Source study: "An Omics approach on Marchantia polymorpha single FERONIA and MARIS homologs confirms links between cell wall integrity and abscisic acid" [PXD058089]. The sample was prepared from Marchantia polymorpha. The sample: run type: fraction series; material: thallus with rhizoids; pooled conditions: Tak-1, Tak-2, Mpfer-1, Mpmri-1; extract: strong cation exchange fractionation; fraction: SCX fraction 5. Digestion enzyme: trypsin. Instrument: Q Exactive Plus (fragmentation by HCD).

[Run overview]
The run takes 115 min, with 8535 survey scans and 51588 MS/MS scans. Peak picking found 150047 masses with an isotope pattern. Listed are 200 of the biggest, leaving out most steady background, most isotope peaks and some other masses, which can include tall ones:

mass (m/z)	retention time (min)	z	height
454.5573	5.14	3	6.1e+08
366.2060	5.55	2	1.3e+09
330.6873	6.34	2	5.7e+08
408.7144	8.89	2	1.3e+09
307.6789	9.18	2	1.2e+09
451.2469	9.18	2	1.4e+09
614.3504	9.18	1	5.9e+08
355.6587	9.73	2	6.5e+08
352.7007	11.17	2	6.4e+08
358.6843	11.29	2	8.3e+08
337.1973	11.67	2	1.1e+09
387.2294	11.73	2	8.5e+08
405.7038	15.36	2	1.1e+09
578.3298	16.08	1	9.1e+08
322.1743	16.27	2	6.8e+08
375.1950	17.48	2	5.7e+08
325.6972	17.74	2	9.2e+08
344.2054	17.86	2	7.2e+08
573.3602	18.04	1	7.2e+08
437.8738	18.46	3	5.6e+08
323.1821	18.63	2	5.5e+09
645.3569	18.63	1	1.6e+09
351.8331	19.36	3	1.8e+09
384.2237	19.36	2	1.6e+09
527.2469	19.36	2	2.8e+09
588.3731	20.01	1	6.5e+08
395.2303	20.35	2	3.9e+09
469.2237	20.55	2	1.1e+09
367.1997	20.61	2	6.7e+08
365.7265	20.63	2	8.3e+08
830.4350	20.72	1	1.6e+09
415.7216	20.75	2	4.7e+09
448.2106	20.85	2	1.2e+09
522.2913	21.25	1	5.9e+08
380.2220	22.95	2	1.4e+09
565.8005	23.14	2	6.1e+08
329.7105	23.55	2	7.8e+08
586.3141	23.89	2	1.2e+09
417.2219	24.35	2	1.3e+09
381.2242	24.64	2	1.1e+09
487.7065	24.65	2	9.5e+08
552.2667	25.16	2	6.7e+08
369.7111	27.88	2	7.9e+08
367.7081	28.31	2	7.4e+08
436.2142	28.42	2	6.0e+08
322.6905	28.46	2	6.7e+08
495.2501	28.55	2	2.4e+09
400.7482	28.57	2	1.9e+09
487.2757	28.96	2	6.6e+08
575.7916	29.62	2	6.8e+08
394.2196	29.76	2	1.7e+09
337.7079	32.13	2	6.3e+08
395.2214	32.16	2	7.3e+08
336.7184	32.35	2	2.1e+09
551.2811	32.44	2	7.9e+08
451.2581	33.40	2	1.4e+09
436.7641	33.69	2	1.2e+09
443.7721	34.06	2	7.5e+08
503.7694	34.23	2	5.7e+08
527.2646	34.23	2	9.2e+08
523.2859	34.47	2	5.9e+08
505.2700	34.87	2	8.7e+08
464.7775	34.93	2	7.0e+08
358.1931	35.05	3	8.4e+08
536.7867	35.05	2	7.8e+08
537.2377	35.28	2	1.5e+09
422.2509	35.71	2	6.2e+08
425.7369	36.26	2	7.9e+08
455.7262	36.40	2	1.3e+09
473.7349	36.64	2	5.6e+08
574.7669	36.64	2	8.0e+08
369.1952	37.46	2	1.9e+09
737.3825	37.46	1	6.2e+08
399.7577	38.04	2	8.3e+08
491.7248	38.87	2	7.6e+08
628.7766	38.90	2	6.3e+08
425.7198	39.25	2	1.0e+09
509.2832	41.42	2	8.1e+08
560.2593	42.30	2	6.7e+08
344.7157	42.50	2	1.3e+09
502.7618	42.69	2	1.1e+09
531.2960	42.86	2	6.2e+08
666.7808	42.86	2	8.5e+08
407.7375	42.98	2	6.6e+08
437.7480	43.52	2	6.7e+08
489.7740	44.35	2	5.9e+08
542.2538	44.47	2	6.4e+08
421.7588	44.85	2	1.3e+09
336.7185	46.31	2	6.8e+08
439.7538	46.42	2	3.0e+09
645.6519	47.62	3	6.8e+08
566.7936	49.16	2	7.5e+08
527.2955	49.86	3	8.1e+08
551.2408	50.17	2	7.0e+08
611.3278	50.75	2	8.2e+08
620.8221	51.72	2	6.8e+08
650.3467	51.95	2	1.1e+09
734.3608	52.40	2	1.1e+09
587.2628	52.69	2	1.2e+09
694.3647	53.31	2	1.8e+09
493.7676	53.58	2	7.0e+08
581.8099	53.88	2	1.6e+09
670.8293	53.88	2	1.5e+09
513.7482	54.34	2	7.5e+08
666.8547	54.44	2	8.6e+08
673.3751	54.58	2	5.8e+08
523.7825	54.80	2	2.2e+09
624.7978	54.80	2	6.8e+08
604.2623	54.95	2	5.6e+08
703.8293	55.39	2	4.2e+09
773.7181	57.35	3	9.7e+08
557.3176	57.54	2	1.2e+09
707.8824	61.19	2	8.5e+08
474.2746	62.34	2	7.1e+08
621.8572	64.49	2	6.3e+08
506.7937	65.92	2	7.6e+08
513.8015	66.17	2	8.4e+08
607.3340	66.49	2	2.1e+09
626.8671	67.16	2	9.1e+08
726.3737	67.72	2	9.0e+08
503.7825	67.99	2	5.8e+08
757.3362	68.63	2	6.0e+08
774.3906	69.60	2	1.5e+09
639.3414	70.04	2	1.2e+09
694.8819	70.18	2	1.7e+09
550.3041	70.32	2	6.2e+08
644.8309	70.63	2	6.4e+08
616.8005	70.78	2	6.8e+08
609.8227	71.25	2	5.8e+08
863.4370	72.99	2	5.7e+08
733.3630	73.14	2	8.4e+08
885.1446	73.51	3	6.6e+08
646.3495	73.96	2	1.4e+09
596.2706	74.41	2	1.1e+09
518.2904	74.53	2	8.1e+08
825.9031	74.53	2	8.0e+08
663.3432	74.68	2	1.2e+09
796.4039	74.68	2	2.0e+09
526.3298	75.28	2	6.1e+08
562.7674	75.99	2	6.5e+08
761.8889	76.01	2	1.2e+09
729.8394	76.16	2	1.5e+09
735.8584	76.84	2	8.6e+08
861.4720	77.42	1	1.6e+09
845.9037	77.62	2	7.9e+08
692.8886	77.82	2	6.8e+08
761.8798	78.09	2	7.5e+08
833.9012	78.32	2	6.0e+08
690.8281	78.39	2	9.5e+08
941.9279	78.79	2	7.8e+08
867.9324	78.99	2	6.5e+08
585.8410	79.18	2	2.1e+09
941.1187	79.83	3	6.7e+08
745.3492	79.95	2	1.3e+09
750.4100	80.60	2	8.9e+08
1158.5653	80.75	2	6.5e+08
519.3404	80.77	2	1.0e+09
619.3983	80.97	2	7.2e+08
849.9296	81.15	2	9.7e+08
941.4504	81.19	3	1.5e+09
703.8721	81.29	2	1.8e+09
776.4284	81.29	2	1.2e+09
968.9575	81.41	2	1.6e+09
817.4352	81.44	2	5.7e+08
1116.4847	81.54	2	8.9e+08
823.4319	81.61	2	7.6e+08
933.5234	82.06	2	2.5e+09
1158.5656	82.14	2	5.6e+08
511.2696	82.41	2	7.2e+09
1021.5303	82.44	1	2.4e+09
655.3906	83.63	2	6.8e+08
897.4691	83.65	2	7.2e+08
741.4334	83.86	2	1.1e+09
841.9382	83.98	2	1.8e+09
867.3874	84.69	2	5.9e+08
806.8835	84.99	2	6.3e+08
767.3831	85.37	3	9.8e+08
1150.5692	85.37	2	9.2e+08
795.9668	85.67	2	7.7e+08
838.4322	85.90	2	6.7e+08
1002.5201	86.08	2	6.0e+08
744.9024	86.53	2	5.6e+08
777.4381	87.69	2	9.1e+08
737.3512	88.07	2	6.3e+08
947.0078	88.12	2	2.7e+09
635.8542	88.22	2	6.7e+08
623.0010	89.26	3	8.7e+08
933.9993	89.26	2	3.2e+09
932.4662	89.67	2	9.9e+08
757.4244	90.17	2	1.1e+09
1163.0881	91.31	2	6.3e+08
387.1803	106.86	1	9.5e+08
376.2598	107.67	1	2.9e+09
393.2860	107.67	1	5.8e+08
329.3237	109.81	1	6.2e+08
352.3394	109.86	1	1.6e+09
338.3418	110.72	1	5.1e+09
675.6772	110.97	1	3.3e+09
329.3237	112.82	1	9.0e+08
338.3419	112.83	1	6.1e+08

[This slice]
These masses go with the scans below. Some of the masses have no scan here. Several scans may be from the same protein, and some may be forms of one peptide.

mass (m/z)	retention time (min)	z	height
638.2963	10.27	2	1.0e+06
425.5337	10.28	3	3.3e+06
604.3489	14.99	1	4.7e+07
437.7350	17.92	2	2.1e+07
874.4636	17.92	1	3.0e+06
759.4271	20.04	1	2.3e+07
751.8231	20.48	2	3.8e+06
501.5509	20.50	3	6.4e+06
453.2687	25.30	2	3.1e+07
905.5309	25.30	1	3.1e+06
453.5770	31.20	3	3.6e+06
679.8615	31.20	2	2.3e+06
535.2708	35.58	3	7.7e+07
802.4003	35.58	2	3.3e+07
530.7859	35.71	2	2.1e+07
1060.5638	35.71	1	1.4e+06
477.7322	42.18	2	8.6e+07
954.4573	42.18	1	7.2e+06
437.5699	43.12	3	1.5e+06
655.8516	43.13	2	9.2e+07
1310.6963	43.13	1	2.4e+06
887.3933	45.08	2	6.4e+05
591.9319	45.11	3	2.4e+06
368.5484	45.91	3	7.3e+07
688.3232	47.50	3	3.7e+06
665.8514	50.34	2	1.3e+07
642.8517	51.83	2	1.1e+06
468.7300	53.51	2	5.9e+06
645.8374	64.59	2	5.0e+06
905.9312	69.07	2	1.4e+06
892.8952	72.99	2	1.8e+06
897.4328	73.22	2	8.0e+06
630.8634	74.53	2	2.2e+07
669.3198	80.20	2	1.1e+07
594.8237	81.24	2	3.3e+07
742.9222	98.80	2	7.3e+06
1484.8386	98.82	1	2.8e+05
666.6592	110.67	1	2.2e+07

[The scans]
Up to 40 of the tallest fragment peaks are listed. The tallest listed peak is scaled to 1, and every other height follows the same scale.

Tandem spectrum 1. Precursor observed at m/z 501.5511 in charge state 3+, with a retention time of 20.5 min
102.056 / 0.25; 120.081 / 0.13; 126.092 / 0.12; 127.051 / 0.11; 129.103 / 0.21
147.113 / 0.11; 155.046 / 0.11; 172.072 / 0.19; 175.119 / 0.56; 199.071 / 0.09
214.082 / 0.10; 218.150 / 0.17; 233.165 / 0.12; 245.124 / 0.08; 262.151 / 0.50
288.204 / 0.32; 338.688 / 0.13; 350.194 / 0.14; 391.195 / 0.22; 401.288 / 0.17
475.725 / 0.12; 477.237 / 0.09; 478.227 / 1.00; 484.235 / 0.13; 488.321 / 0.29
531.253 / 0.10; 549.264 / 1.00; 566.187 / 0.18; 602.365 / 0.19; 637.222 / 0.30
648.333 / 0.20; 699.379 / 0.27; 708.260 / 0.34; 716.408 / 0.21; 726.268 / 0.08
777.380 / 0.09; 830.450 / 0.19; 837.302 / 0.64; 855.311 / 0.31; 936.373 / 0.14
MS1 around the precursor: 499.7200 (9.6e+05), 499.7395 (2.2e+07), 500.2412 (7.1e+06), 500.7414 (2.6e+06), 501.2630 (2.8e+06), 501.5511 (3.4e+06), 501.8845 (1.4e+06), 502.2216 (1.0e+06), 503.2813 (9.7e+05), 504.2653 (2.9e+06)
Fragment matches: 175.119 (y1 +R), 262.151 (y2 +S), 391.195 (y3 +E), 478.227 (y4 +S), 549.264 (y5 +A), 648.333 (y6 +V), 777.380 (y7 +E), 726.268 (b7), 855.311 (b8 +E), 245.124 (y2-NH3), 531.253 (y5-H2O), 566.187 (b5-H2O), 637.222 (b6-H2O), 708.260 (b7-H2O), 837.302 (b8-H2O), 936.373 (b9-H2O), 102.056 (a1)
Best match: EDSDHAAEVASESR - high

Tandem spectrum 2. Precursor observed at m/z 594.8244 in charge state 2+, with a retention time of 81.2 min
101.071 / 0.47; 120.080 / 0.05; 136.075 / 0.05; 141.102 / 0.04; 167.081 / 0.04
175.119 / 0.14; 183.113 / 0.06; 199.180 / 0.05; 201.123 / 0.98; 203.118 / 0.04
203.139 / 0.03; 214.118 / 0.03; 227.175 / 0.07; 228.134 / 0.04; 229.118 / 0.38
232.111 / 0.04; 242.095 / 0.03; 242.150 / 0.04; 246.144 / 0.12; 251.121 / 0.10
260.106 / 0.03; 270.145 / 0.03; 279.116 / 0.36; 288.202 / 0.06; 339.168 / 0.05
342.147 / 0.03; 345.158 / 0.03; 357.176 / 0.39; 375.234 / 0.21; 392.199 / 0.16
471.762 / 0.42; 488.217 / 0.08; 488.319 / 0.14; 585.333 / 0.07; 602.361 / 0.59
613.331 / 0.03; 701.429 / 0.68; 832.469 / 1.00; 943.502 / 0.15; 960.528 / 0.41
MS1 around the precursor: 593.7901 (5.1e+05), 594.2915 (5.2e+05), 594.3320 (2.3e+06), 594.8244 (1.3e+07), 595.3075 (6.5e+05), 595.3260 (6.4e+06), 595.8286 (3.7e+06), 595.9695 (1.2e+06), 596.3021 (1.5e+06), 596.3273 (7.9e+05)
Fragment matches: 175.119 (y1 +R), 288.202 (y2 +L), 375.234 (y3 +S), 488.319 (y4 +L), 602.361 (y5 +N), 701.429 (y6 +V), 832.469 (y7 +M), 960.528 (y8 +Q), 229.118 (b2 +DL), 357.176 (b3 +Q), 488.217 (b4 +M), 585.333 (y5-NH3), 943.502 (y8-NH3), 471.762 (y8-H2O(2+)), 339.168 (b3-H2O), 201.123 (a2), 214.118 (internal VN), 228.134 (internal NL), 232.111 (internal QM-CO), 242.150 (internal LQ), 260.106 (internal QM), 345.158 (internal MVN), 101.071 (imm. Q)
Best match: DLQMVNLSLR - high

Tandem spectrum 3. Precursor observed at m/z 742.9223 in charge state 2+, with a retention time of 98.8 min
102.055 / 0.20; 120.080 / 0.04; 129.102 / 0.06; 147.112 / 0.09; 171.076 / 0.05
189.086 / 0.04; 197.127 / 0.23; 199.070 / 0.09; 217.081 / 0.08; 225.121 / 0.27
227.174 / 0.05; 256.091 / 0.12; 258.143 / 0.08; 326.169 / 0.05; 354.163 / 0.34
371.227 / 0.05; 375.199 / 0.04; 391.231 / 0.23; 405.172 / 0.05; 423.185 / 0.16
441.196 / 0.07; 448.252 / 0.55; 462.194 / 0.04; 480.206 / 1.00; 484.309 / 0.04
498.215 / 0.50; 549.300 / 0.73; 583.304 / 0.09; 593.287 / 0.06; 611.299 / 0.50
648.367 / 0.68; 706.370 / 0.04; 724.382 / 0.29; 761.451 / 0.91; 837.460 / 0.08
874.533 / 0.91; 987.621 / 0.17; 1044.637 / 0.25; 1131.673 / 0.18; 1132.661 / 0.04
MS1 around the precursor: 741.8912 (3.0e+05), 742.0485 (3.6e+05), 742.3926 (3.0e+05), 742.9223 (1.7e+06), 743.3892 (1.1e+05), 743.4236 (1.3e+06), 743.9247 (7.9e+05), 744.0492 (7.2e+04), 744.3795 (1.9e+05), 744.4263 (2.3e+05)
Fragment matches: 147.112 (y1 +K), 391.231 (y3 +PF), 448.252 (y4 +G), 549.300 (y5 +T), 648.367 (y6 +V), 761.451 (y7 +L), 874.533 (y8 +L), 987.621 (y9 +L), 1044.637 (y10 +G), 1131.673 (y11 +S), 225.121 (b2 +[-17.0265]-QL), 354.163 (b3 +E), 441.196 (b4 +S), 498.215 (b5 +G), 611.299 (b6 +L), 724.382 (b7 +L), 837.460 (b8 +L), 129.102 (y1-H2O), 423.185 (b4-H2O), 480.206 (b5-H2O), 593.287 (b6-H2O), 706.370 (b7-H2O), 197.127 (a2), 326.169 (a3), 583.304 (a6), 189.086 (internal ES-CO), 199.070 (internal ES-H2O), 217.081 (internal ES), 227.174 (internal LL), 258.143 (internal SGL), 371.227 (internal SGLL), 102.055 (imm. E), 120.080 (imm. F)
Best match: [-17.0265]-QLESGLLLVTGPFK - high

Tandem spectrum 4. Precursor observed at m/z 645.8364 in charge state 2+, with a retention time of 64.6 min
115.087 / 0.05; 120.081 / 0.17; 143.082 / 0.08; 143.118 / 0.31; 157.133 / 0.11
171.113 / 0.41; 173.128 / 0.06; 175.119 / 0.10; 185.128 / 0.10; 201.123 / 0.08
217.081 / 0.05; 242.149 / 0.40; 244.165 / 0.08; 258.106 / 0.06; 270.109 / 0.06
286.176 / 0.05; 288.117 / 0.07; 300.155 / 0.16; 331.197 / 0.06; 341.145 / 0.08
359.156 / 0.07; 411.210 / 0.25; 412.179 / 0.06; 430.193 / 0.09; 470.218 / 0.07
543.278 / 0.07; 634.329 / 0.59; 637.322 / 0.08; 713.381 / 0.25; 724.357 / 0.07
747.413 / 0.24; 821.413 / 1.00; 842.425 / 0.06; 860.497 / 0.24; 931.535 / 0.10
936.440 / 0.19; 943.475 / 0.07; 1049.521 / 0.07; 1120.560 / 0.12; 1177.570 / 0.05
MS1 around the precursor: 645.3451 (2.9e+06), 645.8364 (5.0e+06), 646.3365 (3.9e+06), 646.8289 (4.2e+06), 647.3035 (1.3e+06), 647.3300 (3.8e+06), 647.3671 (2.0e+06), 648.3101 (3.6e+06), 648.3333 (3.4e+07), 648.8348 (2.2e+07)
Fragment matches: 175.119 (y1 +R), 724.357 (y6), 821.413 (y7 +P), 411.210 (y7(2+)), 936.440 (y8 +D), 1049.521 (y9 +L), 1120.560 (y10 +A), 171.113 (b2 +AV), 242.149 (b3 +A), 143.118 (a2), 637.322 (prec-NH3(2+)), 157.133 (internal AL-CO), 173.128 (internal SI-CO), 185.128 (internal AL), 201.123 (internal SI), 217.081 (internal ES), 270.109 (internal DPG), 300.155 (internal ALD)
Best match: AVALDPGYESIR - fairly high

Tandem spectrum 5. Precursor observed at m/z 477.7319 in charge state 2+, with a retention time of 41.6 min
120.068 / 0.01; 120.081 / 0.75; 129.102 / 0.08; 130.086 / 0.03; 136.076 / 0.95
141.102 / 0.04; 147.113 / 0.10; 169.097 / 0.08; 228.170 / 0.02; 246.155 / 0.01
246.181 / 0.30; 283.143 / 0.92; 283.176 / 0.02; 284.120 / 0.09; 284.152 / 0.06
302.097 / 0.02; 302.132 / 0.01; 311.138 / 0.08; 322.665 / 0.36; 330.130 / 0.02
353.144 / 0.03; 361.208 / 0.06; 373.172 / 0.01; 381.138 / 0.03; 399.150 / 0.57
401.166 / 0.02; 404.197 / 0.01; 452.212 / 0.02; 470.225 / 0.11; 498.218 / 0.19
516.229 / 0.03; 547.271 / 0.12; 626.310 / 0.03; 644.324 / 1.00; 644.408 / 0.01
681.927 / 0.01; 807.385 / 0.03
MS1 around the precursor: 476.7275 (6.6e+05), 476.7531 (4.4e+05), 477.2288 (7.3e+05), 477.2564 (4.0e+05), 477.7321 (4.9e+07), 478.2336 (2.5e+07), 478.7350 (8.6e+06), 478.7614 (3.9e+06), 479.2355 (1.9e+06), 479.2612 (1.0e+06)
Fragment matches: 147.113 (y1 +K), 246.181 (y2 +V), 361.208 (y3 +D), 547.271 (y5 +AD), 644.324 (y6 +P), 322.665 (y6(2+)), 807.385 (y7 +Y), 404.197 (y7(2+)), 311.138 (b2 +FY), 129.102 (y1-H2O), 130.086 (y1-NH3), 228.170 (y2-H2O), 626.310 (y6-H2O), 283.143 (a2), 141.102 (internal PA-CO), 169.097 (internal PA), 302.097 (internal ADD), 330.130 (internal DDV), 399.150 (internal PADD), 401.166 (internal ADDV), 498.218 (internal PADDV), 120.081 (imm. F), 136.076 (imm. Y)
Best match: FYPADDVK - high

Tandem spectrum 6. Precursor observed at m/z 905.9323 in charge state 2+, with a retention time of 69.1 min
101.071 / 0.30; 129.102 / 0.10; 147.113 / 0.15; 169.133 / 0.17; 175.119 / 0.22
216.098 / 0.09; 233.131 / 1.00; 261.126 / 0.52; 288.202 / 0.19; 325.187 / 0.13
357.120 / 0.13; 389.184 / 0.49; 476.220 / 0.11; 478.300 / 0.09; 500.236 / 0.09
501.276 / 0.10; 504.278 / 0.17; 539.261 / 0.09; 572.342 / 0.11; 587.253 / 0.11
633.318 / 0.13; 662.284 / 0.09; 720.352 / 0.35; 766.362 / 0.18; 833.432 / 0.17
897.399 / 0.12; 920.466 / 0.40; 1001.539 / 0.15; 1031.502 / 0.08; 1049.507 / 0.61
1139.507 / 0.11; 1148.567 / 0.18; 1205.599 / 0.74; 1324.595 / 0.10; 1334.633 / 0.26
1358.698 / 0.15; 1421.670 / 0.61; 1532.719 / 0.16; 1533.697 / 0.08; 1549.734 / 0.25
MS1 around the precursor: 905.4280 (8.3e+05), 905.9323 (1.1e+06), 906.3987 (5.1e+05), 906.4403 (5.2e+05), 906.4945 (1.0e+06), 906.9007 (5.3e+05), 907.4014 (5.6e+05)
Fragment matches: 175.119 (y1 +R), 288.202 (y2 +L), 504.278 (y4 +SE), 633.318 (y5 +E), 720.352 (y6 +S), 833.432 (y7 +L), 920.466 (y8 +S), 1049.507 (y9 +E), 1148.567 (y10 +V), 1205.599 (y11 +G), 1334.633 (y12 +E), 1421.670 (y13 +S), 1549.734 (y14 +Q), 261.126 (b2 +M[+15.9949]I), 389.184 (b3 +Q), 476.220 (b4 +S), 662.284 (b6 +EG), 1031.502 (y9-H2O), 766.362 (y14-H2O(2+)), 325.187 (b3-CH4SO), 587.253 (b5-H2O), 233.131 (a2), 216.098 (internal QS), 101.071 (imm. Q)
Best match: M[+15.9949]IQSEGVESLSESELR at M+1 - high

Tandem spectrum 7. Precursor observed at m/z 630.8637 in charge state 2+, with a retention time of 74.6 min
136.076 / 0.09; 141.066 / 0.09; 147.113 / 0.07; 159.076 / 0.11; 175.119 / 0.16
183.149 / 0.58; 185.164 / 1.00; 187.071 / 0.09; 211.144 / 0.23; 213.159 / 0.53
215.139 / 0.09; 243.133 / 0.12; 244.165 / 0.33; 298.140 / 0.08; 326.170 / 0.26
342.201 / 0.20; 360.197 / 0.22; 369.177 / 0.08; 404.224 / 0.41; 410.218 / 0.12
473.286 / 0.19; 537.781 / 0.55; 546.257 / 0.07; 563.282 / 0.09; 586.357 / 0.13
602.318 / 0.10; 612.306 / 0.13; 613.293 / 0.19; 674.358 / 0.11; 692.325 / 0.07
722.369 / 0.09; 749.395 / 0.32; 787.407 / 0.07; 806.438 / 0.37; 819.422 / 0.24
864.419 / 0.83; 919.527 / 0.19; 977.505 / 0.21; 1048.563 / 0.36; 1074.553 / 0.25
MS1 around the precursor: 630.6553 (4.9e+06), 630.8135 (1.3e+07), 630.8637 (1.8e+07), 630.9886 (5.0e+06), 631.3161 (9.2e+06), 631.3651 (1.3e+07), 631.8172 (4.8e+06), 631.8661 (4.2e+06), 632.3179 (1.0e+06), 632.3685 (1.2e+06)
Fragment matches: 147.113 (y1 +K), 244.165 (y2 +P), 586.357 (y5 +TQI), 806.438 (y7 +GY), 919.527 (y8 +L), 1048.563 (y9 +E), 213.159 (b2 +VI), 342.201 (b3 +E), 185.164 (a2), 136.076 (imm. Y)
Best match: VIELGYTQIPK - high

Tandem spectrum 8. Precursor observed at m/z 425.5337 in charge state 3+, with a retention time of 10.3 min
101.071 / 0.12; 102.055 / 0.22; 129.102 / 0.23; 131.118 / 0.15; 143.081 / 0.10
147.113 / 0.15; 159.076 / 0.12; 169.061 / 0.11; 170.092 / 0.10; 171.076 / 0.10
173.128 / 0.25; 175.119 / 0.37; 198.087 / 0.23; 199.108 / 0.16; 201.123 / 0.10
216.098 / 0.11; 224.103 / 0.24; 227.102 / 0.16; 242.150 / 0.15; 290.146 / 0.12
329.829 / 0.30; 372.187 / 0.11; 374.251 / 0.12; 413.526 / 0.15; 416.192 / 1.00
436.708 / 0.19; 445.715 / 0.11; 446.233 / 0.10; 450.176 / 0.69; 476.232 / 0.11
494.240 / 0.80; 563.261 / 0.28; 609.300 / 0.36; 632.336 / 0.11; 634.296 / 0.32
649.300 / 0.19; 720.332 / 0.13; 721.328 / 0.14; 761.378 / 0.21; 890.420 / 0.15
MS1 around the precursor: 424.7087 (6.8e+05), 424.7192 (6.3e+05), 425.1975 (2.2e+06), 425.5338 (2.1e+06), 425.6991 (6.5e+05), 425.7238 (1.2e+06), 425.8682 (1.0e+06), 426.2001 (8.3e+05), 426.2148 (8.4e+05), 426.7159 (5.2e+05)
Fragment matches: 147.113 (y1 +K), 374.251 (y3 +AR), 632.336 (y5 +EE), 761.378 (y6 +E), 890.420 (y7 +E), 445.715 (y7(2+)), 494.240 (y8(2+) +P), 329.829 (y8(3+)), 129.102 (y1-H2O), 372.187 (y6-H2O(2+)), 436.708 (y7-H2O(2+)), 169.061 (b2-H2O), 102.055 (a1), 159.076 (a2)
Best match: EGTPEEEEARK - high

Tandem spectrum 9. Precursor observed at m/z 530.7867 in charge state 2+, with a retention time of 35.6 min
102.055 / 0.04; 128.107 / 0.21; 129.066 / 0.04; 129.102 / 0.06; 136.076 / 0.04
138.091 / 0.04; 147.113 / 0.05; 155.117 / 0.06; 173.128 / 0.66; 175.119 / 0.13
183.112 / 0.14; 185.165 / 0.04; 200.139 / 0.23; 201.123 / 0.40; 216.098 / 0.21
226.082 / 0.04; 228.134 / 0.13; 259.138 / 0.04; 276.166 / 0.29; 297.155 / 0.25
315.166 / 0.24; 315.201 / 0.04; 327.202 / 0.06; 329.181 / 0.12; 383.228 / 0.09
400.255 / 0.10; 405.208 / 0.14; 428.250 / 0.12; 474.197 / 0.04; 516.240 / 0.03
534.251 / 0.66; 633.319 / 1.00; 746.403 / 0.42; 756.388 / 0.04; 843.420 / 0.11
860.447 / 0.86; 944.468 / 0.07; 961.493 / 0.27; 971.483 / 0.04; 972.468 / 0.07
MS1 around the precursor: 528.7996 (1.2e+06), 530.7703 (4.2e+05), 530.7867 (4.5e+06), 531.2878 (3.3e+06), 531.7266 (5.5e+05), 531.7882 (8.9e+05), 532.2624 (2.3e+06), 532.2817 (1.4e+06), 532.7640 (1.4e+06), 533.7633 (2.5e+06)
Fragment matches: 175.119 (y1 +R), 276.166 (y2 +T), 405.208 (y3 +E), 534.251 (y4 +E), 633.319 (y5 +V), 746.403 (y6 +L), 860.447 (y7 +N), 961.493 (y8 +T), 201.123 (b2 +VT), 315.166 (b3 +N), 428.250 (b4 +L), 259.138 (y2-NH3), 516.240 (y4-H2O), 843.420 (y7-NH3), 944.468 (y8-NH3), 183.112 (b2-H2O), 297.155 (b3-H2O), 173.128 (a2), 400.255 (a4), 200.139 (internal NL-CO), 216.098 (internal TN), 228.134 (internal NL), 327.202 (internal NLV), 329.181 (internal TNL), 102.055 (imm. E)
Best match: VTNLVEETR - high

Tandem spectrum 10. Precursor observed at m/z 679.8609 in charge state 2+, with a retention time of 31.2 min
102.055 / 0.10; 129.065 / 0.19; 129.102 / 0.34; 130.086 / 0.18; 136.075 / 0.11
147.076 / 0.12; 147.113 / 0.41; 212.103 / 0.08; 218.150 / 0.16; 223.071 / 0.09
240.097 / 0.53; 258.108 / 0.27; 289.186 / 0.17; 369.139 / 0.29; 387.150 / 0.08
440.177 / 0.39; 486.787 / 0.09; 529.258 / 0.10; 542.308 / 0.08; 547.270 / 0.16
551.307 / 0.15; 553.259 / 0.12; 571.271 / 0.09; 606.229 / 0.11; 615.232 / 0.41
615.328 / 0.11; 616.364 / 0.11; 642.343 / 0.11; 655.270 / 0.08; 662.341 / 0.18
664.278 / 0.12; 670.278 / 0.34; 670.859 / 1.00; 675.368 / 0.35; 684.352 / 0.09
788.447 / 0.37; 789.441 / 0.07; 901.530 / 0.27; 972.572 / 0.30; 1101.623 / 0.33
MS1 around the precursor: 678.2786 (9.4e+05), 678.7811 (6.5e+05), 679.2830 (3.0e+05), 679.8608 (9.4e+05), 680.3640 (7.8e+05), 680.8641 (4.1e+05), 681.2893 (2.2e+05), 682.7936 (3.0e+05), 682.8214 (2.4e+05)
Fragment matches: 147.113 (y1 +K), 218.150 (y2 +A), 289.186 (y3 +A), 547.270 (y5 +EE), 675.368 (y6 +K), 788.447 (y7 +I), 901.530 (y8 +L), 972.572 (y9 +A), 486.787 (y9(2+)), 1101.623 (y10 +E), 551.307 (y10(2+)), 258.108 (b2 +EQ), 387.150 (b3 +E), 571.271 (b5 +AL), 684.352 (b6 +I), 129.102 (y1-H2O), 130.086 (y1-NH3), 529.258 (y5-H2O), 542.308 (y10-H2O(2+)), 240.097 (b2-H2O), 369.139 (b3-H2O), 440.177 (b4-H2O), 553.259 (b5-H2O), 102.055 (a1), 670.859 (prec-H2O(2+))
Best match: EQEALIKEEAAK - high

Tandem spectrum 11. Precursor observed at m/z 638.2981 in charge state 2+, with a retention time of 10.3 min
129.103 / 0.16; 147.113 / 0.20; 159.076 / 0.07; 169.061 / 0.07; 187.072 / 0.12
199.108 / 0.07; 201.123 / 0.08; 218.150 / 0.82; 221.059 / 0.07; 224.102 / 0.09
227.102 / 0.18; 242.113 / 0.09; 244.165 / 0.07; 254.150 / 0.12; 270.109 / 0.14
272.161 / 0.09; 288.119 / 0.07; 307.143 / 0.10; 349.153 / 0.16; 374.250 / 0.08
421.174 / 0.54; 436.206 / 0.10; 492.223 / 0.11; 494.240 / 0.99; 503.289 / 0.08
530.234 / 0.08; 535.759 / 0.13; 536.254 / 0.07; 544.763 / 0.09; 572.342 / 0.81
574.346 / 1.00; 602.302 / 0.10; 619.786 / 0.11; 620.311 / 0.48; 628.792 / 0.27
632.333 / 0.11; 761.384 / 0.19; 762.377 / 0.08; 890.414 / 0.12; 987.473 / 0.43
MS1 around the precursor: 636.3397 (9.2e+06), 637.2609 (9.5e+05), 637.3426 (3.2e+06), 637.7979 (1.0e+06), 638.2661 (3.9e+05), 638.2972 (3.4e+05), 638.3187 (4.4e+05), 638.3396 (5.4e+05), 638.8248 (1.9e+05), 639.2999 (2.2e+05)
Fragment matches: 147.113 (y1 +K), 374.250 (y3 +AR), 503.289 (y4 +E), 632.333 (y5 +E), 761.384 (y6 +E), 890.414 (y7 +E), 987.473 (y8 +P), 494.240 (y8(2+)), 544.763 (y9(2+) +T), 187.072 (b2 +EG), 288.119 (b3 +T), 129.103 (y1-H2O), 535.759 (y9-H2O(2+)), 536.254 (y9-NH3(2+)), 169.061 (b2-H2O), 270.109 (b3-H2O), 159.076 (a2), 628.792 (prec-H2O(2+))
Best match: EGTPEEEEARK at M+1 - high

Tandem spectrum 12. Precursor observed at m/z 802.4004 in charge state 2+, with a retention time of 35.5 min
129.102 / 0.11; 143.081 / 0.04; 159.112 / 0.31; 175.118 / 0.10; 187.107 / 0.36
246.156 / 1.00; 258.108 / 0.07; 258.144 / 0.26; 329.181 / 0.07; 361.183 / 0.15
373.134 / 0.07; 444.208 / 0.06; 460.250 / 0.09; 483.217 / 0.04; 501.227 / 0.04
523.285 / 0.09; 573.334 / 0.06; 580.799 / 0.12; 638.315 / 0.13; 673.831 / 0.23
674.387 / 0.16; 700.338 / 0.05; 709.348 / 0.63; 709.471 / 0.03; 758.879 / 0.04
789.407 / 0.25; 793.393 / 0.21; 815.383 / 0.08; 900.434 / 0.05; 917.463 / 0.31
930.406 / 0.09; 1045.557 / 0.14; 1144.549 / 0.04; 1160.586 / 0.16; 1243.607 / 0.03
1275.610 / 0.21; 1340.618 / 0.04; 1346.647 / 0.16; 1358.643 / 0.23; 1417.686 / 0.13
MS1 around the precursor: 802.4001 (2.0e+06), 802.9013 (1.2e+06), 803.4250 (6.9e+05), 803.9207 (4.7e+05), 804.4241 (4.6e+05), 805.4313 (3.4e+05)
Fragment matches: 175.118 (y1 +R), 246.156 (y2 +A), 361.183 (y3 +D), 460.250 (y4 +V), 573.334 (y5 +L), 674.387 (y6 +T), 789.407 (y7 +D), 917.463 (y8 +Q), 1045.557 (y9 +K), 523.285 (y9(2+)), 1160.586 (y10 +D), 580.799 (y10(2+)), 1275.610 (y11 +D), 638.315 (y11(2+)), 1346.647 (y12 +A), 673.831 (y12(2+)), 1417.686 (y13 +A), 709.348 (y13(2+)), 758.879 (y14(2+) +V), 187.107 (b2 +SV), 258.144 (b3 +A), 329.181 (b4 +A), 444.208 (b5 +D), 815.383 (b8 +DKQ), 930.406 (b9 +D), 1144.549 (b11 +TL), 1243.607 (b12 +V), 1358.643 (b13 +D), 900.434 (y8-NH3), 700.338 (y13-H2O(2+)), 1340.618 (b13-H2O), 159.112 (a2), 793.393 (prec-H2O(2+)), 143.081 (internal AA), 258.108 (internal AAD), 373.134 (internal AADD)
Best match: SVAADDKQDTLVDAR - high

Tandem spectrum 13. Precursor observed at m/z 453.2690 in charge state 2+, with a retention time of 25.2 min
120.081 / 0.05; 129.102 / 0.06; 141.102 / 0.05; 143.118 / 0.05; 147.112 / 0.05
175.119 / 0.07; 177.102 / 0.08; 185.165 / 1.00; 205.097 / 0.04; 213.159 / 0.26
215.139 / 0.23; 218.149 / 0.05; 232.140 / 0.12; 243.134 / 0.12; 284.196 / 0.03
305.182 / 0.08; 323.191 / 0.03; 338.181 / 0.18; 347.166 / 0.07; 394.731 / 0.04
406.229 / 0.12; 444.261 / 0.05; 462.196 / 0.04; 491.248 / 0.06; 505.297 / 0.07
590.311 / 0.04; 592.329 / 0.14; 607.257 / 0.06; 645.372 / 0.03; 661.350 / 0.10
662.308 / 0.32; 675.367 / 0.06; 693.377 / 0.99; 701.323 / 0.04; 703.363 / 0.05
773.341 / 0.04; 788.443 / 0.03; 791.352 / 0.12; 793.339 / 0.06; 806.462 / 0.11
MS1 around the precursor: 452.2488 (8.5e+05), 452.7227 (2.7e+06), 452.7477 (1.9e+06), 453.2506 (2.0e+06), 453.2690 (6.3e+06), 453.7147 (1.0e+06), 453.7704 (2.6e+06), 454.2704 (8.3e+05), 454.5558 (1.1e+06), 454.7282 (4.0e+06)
Fragment matches: 147.112 (y1 +K), 305.182 (y3 +GT), 406.229 (y4 +T), 505.297 (y5 +V), 592.329 (y6 +S), 693.377 (y7 +T), 806.462 (y8 +I), 213.159 (b2 +VI), 129.102 (y1-H2O), 675.367 (y7-H2O), 788.443 (y8-H2O), 394.731 (y8-H2O(2+)), 185.165 (a2), 444.261 (prec-H2O(2+)), 215.139 (internal IT)
Best match: VITSVTGTK - high

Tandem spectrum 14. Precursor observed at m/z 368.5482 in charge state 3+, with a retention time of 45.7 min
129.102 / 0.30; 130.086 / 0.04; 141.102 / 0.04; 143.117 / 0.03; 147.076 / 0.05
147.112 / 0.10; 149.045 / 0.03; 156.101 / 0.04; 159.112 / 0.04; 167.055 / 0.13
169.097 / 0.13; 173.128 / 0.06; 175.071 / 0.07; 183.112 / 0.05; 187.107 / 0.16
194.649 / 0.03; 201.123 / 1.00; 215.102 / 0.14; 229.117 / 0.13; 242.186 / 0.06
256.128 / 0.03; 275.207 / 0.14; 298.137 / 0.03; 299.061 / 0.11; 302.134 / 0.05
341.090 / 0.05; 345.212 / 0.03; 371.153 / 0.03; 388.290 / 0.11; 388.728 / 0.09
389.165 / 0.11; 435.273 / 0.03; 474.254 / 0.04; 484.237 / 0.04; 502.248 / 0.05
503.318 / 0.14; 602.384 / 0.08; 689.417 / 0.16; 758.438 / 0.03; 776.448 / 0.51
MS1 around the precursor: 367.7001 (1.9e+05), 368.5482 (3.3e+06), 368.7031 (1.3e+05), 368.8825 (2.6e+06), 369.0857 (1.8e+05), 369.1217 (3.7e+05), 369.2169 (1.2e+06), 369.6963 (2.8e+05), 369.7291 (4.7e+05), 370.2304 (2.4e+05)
Fragment matches: 147.112 (y1 +K), 275.207 (y2 +K), 388.290 (y3 +L), 194.649 (y3(2+)), 503.318 (y4 +D), 602.384 (y5 +V), 689.417 (y6 +S), 345.212 (y6(2+)), 776.448 (y7 +S), 388.728 (y7(2+)), 215.102 (b2 +VD), 502.248 (b5 +ISS), 129.102 (y1-H2O), 130.086 (y1-NH3), 758.438 (y7-H2O), 484.237 (b5-H2O), 187.107 (a2), 474.254 (a5), 147.076 (internal SS-CO), 173.128 (internal IS-CO), 175.071 (internal SS), 183.112 (internal IS-H2O), 201.123 (internal IS), 229.117 (internal DI), 242.186 (internal LK), 302.134 (internal SVD), 389.165 (internal SSVD)
Best match: VDISSVDLKK - high

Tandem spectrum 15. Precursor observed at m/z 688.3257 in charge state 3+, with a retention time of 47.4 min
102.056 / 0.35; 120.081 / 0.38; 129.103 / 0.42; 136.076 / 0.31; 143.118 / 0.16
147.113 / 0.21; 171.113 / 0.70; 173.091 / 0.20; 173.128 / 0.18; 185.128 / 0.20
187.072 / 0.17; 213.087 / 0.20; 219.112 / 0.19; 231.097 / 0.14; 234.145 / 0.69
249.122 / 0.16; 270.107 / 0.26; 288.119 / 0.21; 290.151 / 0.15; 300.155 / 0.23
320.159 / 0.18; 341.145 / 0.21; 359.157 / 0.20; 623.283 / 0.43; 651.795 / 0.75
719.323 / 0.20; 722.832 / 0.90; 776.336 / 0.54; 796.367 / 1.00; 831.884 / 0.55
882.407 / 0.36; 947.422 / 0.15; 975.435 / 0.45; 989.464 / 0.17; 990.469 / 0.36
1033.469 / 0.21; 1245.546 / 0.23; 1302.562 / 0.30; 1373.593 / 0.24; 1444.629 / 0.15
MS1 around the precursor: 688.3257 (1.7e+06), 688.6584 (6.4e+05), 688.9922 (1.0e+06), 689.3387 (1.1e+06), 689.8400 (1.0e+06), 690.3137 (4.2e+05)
Fragment matches: 147.113 (y1 +K), 234.145 (y2 +S), 719.323 (y7), 776.336 (y8 +G), 1033.469 (y10 +EK), 1245.546 (y12 +PD), 623.283 (y12(2+)), 1302.562 (y13 +G), 651.795 (y13(2+)), 722.832 (y15(2+) +AA), 796.367 (y16(2+) +F), 831.884 (y17(2+) +A), 882.407 (y18(2+) +T), 975.435 (y20(2+) +GE), 171.113 (b2 +LG), 300.155 (b3 +E), 129.103 (y1-H2O), 231.097 (y4-NH3(2+)), 143.118 (a2), 173.091 (internal TA), 187.072 (internal GE), 213.087 (internal PD), 219.112 (internal AF), 270.107 (internal GPD), 288.119 (internal GET), 290.151 (internal AFA), 320.159 (internal TAF), 341.145 (internal AGPD), 359.157 (internal GETA), 102.056 (imm. E), 120.081 (imm. F)
Best match: LGETAFAAGPDEKGPSGEDSK - high

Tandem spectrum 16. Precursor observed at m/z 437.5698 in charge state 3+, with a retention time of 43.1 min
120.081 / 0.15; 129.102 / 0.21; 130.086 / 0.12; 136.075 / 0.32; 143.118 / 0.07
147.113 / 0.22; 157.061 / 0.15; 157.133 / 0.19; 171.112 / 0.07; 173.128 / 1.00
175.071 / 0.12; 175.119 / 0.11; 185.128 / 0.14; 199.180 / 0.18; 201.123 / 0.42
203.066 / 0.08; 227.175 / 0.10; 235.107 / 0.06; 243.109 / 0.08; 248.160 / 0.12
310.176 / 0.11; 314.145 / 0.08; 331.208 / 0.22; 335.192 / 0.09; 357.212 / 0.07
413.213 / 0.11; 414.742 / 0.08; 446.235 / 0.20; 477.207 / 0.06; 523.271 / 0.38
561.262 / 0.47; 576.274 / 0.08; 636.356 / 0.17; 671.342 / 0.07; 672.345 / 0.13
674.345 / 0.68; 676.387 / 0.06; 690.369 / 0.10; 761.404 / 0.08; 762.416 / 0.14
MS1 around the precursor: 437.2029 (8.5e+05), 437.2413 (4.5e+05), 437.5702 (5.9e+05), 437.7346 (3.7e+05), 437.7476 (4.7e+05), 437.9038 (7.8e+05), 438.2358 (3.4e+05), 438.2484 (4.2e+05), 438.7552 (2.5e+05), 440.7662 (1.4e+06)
Fragment matches: 147.113 (y1 +K), 248.160 (y2 +T), 335.192 (y3 +S), 523.271 (y5 +ST), 636.356 (y6 +I), 413.213 (b4), 576.274 (b5 +Y), 129.102 (y1-H2O), 130.086 (y1-NH3), 314.145 (internal NQA), 477.207 (internal NQAY), 136.075 (imm. Y)
Best match: VNQAYVISTSTK - high

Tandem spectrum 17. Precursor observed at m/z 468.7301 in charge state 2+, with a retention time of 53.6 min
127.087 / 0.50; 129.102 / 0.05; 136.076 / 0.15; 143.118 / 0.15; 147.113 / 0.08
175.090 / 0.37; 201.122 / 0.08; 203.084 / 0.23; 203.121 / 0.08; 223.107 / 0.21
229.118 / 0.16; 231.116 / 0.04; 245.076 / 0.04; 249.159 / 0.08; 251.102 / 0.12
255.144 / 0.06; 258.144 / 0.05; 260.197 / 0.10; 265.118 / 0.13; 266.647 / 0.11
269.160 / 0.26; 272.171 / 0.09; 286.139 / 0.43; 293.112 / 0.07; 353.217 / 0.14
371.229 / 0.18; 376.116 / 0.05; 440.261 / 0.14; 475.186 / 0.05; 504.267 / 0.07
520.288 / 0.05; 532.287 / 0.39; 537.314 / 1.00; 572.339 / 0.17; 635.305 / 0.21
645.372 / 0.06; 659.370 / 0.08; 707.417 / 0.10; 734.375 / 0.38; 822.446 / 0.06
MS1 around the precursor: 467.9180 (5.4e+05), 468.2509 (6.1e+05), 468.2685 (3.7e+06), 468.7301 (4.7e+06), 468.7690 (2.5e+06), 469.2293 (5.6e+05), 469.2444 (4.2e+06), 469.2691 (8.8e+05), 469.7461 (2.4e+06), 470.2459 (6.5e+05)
Fragment matches: 147.113 (y1 +K), 260.197 (y2 +L), 504.267 (y4 +DE), 635.305 (y5 +M), 734.375 (y6 +V), 203.084 (b2 +AM), 129.102 (y1-H2O), 371.229 (y3-H2O), 175.090 (a2), 376.116 (internal MDE), 475.186 (internal VMDE)
Best match: AMVMDELK - high
Another precursor seems to contribute: LDGIPPAPR, charge 2, m/z 468.27; its peaks: 229.118 (b2), 272.171 (y2), 286.139 (b3), 440.261 (y4), 537.314 (y5), 707.417 (y7), 822.446 (y8)

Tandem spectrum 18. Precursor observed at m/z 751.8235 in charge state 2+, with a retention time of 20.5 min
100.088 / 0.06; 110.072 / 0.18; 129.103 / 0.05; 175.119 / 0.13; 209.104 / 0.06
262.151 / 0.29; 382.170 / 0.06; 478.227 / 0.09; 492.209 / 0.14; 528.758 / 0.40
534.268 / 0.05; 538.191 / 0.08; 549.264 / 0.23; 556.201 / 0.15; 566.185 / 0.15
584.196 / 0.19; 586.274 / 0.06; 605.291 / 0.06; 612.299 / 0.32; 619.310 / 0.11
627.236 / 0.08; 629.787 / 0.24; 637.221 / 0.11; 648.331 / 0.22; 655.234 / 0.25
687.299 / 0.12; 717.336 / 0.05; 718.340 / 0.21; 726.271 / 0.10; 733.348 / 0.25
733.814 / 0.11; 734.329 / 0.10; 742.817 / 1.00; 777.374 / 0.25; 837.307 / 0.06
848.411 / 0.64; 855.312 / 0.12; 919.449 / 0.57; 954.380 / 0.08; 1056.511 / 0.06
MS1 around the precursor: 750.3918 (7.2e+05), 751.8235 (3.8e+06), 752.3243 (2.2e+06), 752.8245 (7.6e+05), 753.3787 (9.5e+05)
Same neutral mass as scan 1, in a different charge state and at about the same time. Shared peaks include that scan's b7, b8, y1, y2, y4, y5, y6 and y7.
Fragment matches: 175.119 (y1 +R), 262.151 (y2 +S), 478.227 (y4 +SE), 549.264 (y5 +A), 648.331 (y6 +V), 777.374 (y7 +E), 848.411 (y8 +A), 919.449 (y9 +A), 1056.511 (y10 +H), 528.758 (y10(2+)), 586.274 (y11(2+) +D), 629.787 (y12(2+) +S), 687.299 (y13(2+) +D), 584.196 (b5), 655.234 (b6 +A), 726.271 (b7 +A), 855.312 (b8 +E), 954.380 (b9 +V), 566.185 (b5-H2O), 637.221 (b6-H2O), 837.307 (b8-H2O), 556.201 (a5), 627.236 (a6), 742.817 (prec-H2O(2+)), 209.104 (internal HA), 110.072 (imm. H)
Best match: EDSDHAAEVASESR - high

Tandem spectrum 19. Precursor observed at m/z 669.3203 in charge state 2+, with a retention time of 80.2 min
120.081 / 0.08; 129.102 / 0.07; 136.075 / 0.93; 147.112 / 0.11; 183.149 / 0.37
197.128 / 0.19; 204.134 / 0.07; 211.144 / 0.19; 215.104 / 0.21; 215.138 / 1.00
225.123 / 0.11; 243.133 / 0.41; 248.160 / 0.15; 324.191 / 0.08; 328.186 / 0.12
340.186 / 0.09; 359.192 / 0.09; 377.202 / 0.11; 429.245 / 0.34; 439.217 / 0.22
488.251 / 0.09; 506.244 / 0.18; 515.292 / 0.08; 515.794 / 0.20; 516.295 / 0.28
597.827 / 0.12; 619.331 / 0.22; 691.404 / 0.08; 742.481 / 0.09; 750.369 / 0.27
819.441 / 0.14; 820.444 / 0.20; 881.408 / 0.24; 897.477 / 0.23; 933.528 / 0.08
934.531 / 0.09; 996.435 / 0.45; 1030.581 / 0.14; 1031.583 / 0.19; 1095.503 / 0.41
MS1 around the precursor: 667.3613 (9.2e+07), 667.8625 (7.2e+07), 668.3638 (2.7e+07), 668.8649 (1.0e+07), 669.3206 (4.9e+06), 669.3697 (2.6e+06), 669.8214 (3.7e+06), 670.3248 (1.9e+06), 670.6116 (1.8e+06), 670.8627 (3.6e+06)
Fragment matches: 147.112 (y1 +K), 248.160 (y2 +T), 377.202 (y3 +E), 506.244 (y4 +E), 619.331 (y5 +L), 750.369 (y6 +M), 881.408 (y7 +M), 996.435 (y8 +D), 1095.503 (y9 +V), 243.133 (b2 +EI), 129.102 (y1-H2O), 359.192 (y3-H2O), 225.123 (b2-H2O), 324.191 (b3-H2O), 439.217 (b4-H2O), 215.138 (a2), 215.104 (internal VD), 328.186 (internal IVD)
Best match: EIVDMMLEETK - high

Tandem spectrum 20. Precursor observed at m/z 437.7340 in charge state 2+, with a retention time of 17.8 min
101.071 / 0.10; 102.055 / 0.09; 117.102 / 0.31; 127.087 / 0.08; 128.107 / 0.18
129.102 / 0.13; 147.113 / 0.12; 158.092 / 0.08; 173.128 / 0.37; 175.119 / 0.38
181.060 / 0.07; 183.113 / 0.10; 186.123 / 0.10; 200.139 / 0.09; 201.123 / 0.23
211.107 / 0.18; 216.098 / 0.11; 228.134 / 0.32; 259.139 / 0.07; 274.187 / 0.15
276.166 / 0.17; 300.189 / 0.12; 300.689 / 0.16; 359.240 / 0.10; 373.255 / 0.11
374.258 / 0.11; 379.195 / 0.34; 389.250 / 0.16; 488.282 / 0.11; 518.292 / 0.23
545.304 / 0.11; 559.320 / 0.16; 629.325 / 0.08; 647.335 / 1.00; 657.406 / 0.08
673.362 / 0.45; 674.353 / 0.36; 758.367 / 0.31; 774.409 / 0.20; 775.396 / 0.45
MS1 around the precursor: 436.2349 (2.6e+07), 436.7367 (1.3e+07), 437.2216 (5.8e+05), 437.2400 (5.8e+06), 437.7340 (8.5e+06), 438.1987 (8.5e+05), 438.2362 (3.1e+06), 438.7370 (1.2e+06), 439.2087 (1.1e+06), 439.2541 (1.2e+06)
Fragment matches: 175.119 (y1 +R), 276.166 (y2 +T), 389.250 (y3 +I), 518.292 (y4 +E), 647.335 (y5 +E), 775.396 (y6 +Q), 228.134 (b2 +VQ), 158.092 (y1-NH3), 259.139 (y2-NH3), 629.325 (y5-H2O), 758.367 (y6-NH3), 379.195 (y6-H2O(2+)), 211.107 (b2-NH3), 200.139 (a2), 101.071 (imm. Q), 102.055 (imm. E)
Best match: VQEEITR - high

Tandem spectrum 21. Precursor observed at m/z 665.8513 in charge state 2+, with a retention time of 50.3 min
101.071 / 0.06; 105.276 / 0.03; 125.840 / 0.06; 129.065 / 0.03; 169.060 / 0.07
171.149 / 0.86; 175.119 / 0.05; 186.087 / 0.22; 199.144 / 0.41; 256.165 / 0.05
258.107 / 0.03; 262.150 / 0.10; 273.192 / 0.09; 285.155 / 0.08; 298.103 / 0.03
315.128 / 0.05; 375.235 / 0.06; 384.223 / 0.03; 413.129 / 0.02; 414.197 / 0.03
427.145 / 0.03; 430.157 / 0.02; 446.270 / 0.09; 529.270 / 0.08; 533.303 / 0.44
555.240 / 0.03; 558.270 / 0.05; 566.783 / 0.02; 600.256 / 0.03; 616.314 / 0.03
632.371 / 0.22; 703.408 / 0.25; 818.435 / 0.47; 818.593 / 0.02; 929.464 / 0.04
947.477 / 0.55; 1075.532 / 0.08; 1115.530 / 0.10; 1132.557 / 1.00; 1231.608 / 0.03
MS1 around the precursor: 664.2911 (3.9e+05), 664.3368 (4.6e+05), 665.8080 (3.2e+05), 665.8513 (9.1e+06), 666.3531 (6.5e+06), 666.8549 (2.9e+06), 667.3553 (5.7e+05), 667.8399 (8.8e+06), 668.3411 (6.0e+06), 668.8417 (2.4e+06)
Fragment matches: 175.119 (y1 +R), 262.150 (y2 +S), 375.235 (y3 +I), 446.270 (y4 +A), 533.303 (y5 +S), 632.371 (y6 +V), 703.408 (y7 +A), 818.435 (y8 +D), 947.477 (y9 +E), 1075.532 (y10 +Q), 1132.557 (y11 +G), 566.783 (y11(2+)), 616.314 (y12(2+) +V), 199.144 (b2 +VV), 256.165 (b3 +G), 384.223 (b4 +Q), 929.464 (y9-H2O), 529.270 (y10-H2O(2+)), 1115.530 (y11-NH3), 558.270 (y11-NH3(2+)), 171.149 (a2), 186.087 (internal GQ), 258.107 (internal QE), 285.155 (internal VGQ), 315.128 (internal GQE), 414.197 (internal VGQE), 430.157 (internal GQED), 101.071 (imm. Q)
Best match: VVGQEDAVSAISR - high

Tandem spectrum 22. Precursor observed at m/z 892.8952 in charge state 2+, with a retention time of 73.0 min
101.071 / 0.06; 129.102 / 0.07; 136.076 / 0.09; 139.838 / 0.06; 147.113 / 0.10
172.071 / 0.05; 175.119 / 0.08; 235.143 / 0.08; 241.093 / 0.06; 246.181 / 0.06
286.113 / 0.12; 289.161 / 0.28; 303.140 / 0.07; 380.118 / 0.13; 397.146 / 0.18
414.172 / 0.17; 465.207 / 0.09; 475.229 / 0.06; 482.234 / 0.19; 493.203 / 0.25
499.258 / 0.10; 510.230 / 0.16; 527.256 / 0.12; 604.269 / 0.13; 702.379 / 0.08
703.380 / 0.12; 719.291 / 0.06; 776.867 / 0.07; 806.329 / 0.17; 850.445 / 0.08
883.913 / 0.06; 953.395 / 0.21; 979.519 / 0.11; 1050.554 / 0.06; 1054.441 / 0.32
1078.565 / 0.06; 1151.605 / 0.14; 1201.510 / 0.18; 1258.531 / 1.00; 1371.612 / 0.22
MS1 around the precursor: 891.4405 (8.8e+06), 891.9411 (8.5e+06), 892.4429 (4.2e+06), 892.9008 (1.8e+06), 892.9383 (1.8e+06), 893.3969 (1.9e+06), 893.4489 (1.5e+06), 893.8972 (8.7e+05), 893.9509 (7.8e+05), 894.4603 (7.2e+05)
Fragment matches: 175.119 (y1 +R), 289.161 (y3 +GG), 475.229 (y5 +AD), 604.269 (y6 +E), 719.291 (y7 +D), 806.329 (y8 +S), 953.395 (y9 +F), 1054.441 (y10 +T), 1201.510 (y11 +F), 1258.531 (y12 +G), 1371.612 (y13 +I), 172.071 (b3 +GGG), 286.113 (b4 +N), 414.172 (b5 +Q), 527.256 (b6 +I), 397.146 (b5-NH3), 510.230 (b6-NH3), 499.258 (a6), 101.071 (imm. Q)
Best match: GGGNQIGFTFSDEADGGR - high

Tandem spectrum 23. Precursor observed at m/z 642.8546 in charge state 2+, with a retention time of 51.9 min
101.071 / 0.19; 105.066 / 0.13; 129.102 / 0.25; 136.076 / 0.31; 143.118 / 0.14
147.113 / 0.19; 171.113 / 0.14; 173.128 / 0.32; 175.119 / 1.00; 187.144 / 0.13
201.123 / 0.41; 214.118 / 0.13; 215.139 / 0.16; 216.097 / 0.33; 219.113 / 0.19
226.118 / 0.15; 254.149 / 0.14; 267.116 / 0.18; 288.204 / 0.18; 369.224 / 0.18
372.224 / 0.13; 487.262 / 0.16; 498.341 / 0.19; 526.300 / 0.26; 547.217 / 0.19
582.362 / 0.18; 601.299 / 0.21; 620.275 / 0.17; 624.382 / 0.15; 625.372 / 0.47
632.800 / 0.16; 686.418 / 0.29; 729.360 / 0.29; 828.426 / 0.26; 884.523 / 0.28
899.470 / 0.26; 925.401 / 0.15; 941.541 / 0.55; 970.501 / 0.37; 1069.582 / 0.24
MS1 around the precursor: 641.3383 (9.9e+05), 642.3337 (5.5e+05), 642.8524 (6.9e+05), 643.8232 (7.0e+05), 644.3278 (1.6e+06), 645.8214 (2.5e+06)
Fragment matches: 175.119 (y1 +R), 487.262 (y4 +PSQ), 601.299 (y5 +N), 729.360 (y6 +Q), 828.426 (y7 +V), 899.470 (y8 +A), 970.501 (y9 +A), 201.123 (b2 +SI), 173.128 (a2), 101.071 (imm. Q)
Best match: SIIAAVQNPSQR at M+1 - fairly high

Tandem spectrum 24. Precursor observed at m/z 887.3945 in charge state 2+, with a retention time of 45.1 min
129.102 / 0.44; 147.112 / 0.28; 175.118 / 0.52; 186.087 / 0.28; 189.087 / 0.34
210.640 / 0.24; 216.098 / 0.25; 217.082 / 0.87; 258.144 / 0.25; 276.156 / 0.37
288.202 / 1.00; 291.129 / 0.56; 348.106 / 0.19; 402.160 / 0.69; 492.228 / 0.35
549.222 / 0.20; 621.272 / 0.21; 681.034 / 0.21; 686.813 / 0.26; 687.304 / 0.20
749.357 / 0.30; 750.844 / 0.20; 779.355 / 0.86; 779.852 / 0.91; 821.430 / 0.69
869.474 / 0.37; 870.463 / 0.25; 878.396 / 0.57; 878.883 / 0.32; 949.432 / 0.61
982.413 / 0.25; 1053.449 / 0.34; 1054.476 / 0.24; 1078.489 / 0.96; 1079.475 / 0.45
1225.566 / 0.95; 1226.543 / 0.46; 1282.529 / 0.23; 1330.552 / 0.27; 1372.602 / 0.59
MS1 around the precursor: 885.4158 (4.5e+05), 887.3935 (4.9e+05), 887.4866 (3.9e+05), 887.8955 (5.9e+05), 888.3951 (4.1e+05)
Fragment matches: 147.112 (y1 +K), 276.156 (y2 +E), 492.228 (y4 +SE), 621.272 (y5 +E), 749.357 (y6 +K), 878.396 (y7 +E), 949.432 (y8 +A), 1078.489 (y9 +E), 1225.566 (y10 +F), 1372.602 (y11 +F), 686.813 (y11(2+)), 750.844 (y12(2+) +Q), 779.355 (y13(2+) +G), 217.082 (b2 +SE), 402.160 (b4 +GQ), 549.222 (b5 +F), 129.102 (y1-H2O), 258.144 (y2-H2O), 189.087 (a2), 878.883 (prec-NH3(2+)), 186.087 (internal GQ), 779.852 (y13(2+) isotope)
Best match: SEGQFFEAEKESEEK - high

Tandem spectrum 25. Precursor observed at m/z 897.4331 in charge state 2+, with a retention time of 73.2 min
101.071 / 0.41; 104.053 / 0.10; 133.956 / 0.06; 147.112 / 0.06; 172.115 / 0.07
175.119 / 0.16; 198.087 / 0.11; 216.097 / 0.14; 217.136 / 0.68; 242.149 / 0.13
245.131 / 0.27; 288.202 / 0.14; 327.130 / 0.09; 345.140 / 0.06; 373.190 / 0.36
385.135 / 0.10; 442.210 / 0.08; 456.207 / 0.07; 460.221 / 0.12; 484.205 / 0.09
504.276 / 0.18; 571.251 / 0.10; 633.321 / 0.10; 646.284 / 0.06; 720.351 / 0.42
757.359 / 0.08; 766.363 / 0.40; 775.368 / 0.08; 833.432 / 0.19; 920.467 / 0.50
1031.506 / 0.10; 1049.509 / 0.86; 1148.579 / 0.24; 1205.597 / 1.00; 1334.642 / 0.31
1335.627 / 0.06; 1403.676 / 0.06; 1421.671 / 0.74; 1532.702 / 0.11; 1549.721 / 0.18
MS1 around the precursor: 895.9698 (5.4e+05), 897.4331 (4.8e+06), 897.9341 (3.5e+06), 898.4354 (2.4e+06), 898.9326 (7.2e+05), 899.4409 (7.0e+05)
Fragment matches: 175.119 (y1 +R), 288.202 (y2 +L), 504.276 (y4 +SE), 633.321 (y5 +E), 720.351 (y6 +S), 833.432 (y7 +L), 920.467 (y8 +S), 1049.509 (y9 +E), 1148.579 (y10 +V), 1205.597 (y11 +G), 1334.642 (y12 +E), 1421.671 (y13 +S), 1549.721 (y14 +Q), 775.368 (y14(2+)), 245.131 (b2 +MI), 373.190 (b3 +Q), 460.221 (b4 +S), 646.284 (b6 +EG), 1031.506 (y9-H2O), 1532.702 (y14-NH3), 766.363 (y14-H2O(2+)), 442.210 (b4-H2O), 571.251 (b5-H2O), 217.136 (a2), 198.087 (internal QS-H2O), 216.097 (internal QS), 242.149 (internal IQ), 327.130 (internal QSE-H2O), 345.140 (internal QSE), 101.071 (imm. Q), 104.053 (imm. M)
Best match: MIQSEGVESLSESELR - high

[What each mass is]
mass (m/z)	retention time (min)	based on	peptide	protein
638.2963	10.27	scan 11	EGTPEEEEARK at M+1	Mitochondrial proton/calcium exchanger protein (A0AAF6BG25)
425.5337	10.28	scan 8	EGTPEEEEARK	Mitochondrial proton/calcium exchanger protein (A0AAF6BG25)
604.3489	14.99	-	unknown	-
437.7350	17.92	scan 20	VQEEITR	PPPDE domain-containing protein (A0A176WQP1)
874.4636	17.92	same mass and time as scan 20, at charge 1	VQEEITR	PPPDE domain-containing protein (A0A176WQP1)
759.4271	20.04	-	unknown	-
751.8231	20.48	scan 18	EDSDHAAEVASESR	Mitochondrial proton/calcium exchanger protein (A0AAF6BG25)
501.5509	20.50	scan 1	EDSDHAAEVASESR	Mitochondrial proton/calcium exchanger protein (A0AAF6BG25)
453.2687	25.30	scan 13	VITSVTGTK	Prohibitin (A0A2R6X2L7)
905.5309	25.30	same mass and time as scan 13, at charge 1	VITSVTGTK	Prohibitin (A0A2R6X2L7)
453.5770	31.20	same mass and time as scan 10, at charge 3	EQEALIKEEAAK	Mitochondrial proton/calcium exchanger protein (A0AAF6BG25)
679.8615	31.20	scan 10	EQEALIKEEAAK	Mitochondrial proton/calcium exchanger protein (A0AAF6BG25)
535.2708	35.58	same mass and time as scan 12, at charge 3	SVAADDKQDTLVDAR	PPPDE domain-containing protein (A0A176WQP1)
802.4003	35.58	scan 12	SVAADDKQDTLVDAR	PPPDE domain-containing protein (A0A176WQP1)
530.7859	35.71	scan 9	VTNLVEETR	Clp R domain-containing protein (A0A176VLV1)
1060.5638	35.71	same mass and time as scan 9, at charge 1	VTNLVEETR	Clp R domain-containing protein (A0A176VLV1)
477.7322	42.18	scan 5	FYPADDVK	Large ribosomal subunit protein uL6 N-terminal domain-containing protein (A0A176WI35)
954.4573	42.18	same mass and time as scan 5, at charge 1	FYPADDVK	Large ribosomal subunit protein uL6 N-terminal domain-containing protein (A0A176WI35)
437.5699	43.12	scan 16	VNQAYVISTSTK	Large ribosomal subunit protein uL6 N-terminal domain-containing protein (A0A176WI35)
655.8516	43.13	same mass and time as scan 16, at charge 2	VNQAYVISTSTK	Large ribosomal subunit protein uL6 N-terminal domain-containing protein (A0A176WI35)
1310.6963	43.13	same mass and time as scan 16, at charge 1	VNQAYVISTSTK	Large ribosomal subunit protein uL6 N-terminal domain-containing protein (A0A176WI35)
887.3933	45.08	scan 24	SEGQFFEAEKESEEK	Large ribosomal subunit protein uL6 N-terminal domain-containing protein (A0A176WI35)
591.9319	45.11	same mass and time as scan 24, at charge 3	SEGQFFEAEKESEEK	Large ribosomal subunit protein uL6 N-terminal domain-containing protein (A0A176WI35)
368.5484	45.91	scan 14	VDISSVDLKK	Large ribosomal subunit protein uL6 N-terminal domain-containing protein (A0A176WI35)
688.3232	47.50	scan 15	LGETAFAAGPDEKGPSGEDSK	ABC transporter domain-containing protein (A0AAF6C0A6)
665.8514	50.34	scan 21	VVGQEDAVSAISR	Clp R domain-containing protein (A0A176VLV1)
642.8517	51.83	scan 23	SIIAAVQNPSQR at M+1	ABC transporter domain-containing protein (A0AAF6C0A6)
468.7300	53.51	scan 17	AMVMDELK	Clp R domain-containing protein (A0A176VLV1)
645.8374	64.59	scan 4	AVALDPGYESIR	ABC transporter domain-containing protein (A0AAF6C0A6)
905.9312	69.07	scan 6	M[+15.9949]IQSEGVESLSESELR at M+1	Mitochondrial proton/calcium exchanger protein (A0AAF6BG25)
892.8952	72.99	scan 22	GGGNQIGFTFSDEADGGR	Clp R domain-containing protein (A0A176VLV1)
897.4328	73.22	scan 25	MIQSEGVESLSESELR	Mitochondrial proton/calcium exchanger protein (A0AAF6BG25)
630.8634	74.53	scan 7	VIELGYTQIPK	PPPDE domain-containing protein (A0A176WQP1)
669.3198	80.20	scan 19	EIVDMMLEETK	Clp R domain-containing protein (A0A176VLV1)
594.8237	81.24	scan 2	DLQMVNLSLR	Prohibitin (A0A2R6X2L7)
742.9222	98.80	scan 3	[-17.0265]-QLESGLLLVTGPFK	Large ribosomal subunit protein uL6 N-terminal domain-containing protein (A0A176WI35)
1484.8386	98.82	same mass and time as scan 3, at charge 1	[-17.0265]-QLESGLLLVTGPFK	Large ribosomal subunit protein uL6 N-terminal domain-containing protein (A0A176WI35)
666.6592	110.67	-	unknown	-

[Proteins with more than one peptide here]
- Scans 1, 6, 8, 10, 11, 18 and 25: 4 peptides of Mitochondrial proton/calcium exchanger protein (Mp_5g07930, A0AAF6BG25). These scans cover residues 440-455, 549-560, 661-671 and 678-691 of its 806 residues.
- Scans 2 and 13: 2 peptides of Prohibitin (MARPO_0040s0040, A0A2R6X2L7). These scans cover residues 76-94 of its 279 residues.
- Scans 3, 5, 14, 16 and 24: 5 peptides of Large ribosomal subunit protein uL6 N-terminal domain-containing protein (AXG93_4421s1160, A0A176WI35). These scans cover residues 64-71, 112-125, 134-155 and 171-185 of its 233 residues.
- Scans 4, 15 and 23: 3 peptides of ABC transporter domain-containing protein (Mp_7g16260, A0AAF6C0A6). These scans cover residues 187-207, 311-322 and 1285-1296 of its 1712 residues.
- Scans 7, 12 and 20: 3 peptides of PPPDE domain-containing protein (AXG93_167s1330, A0A176WQP1). These scans cover residues 69-79, 237-251 and 254-260 of its 297 residues.
- Scans 9, 17, 19, 21 and 22: 5 peptides of Clp R domain-containing protein (AXG93_3988s1100, A0A176VLV1). These scans cover residues 414-422, 688-700, 846-863, 869-876 and 903-913 of its 1012 residues.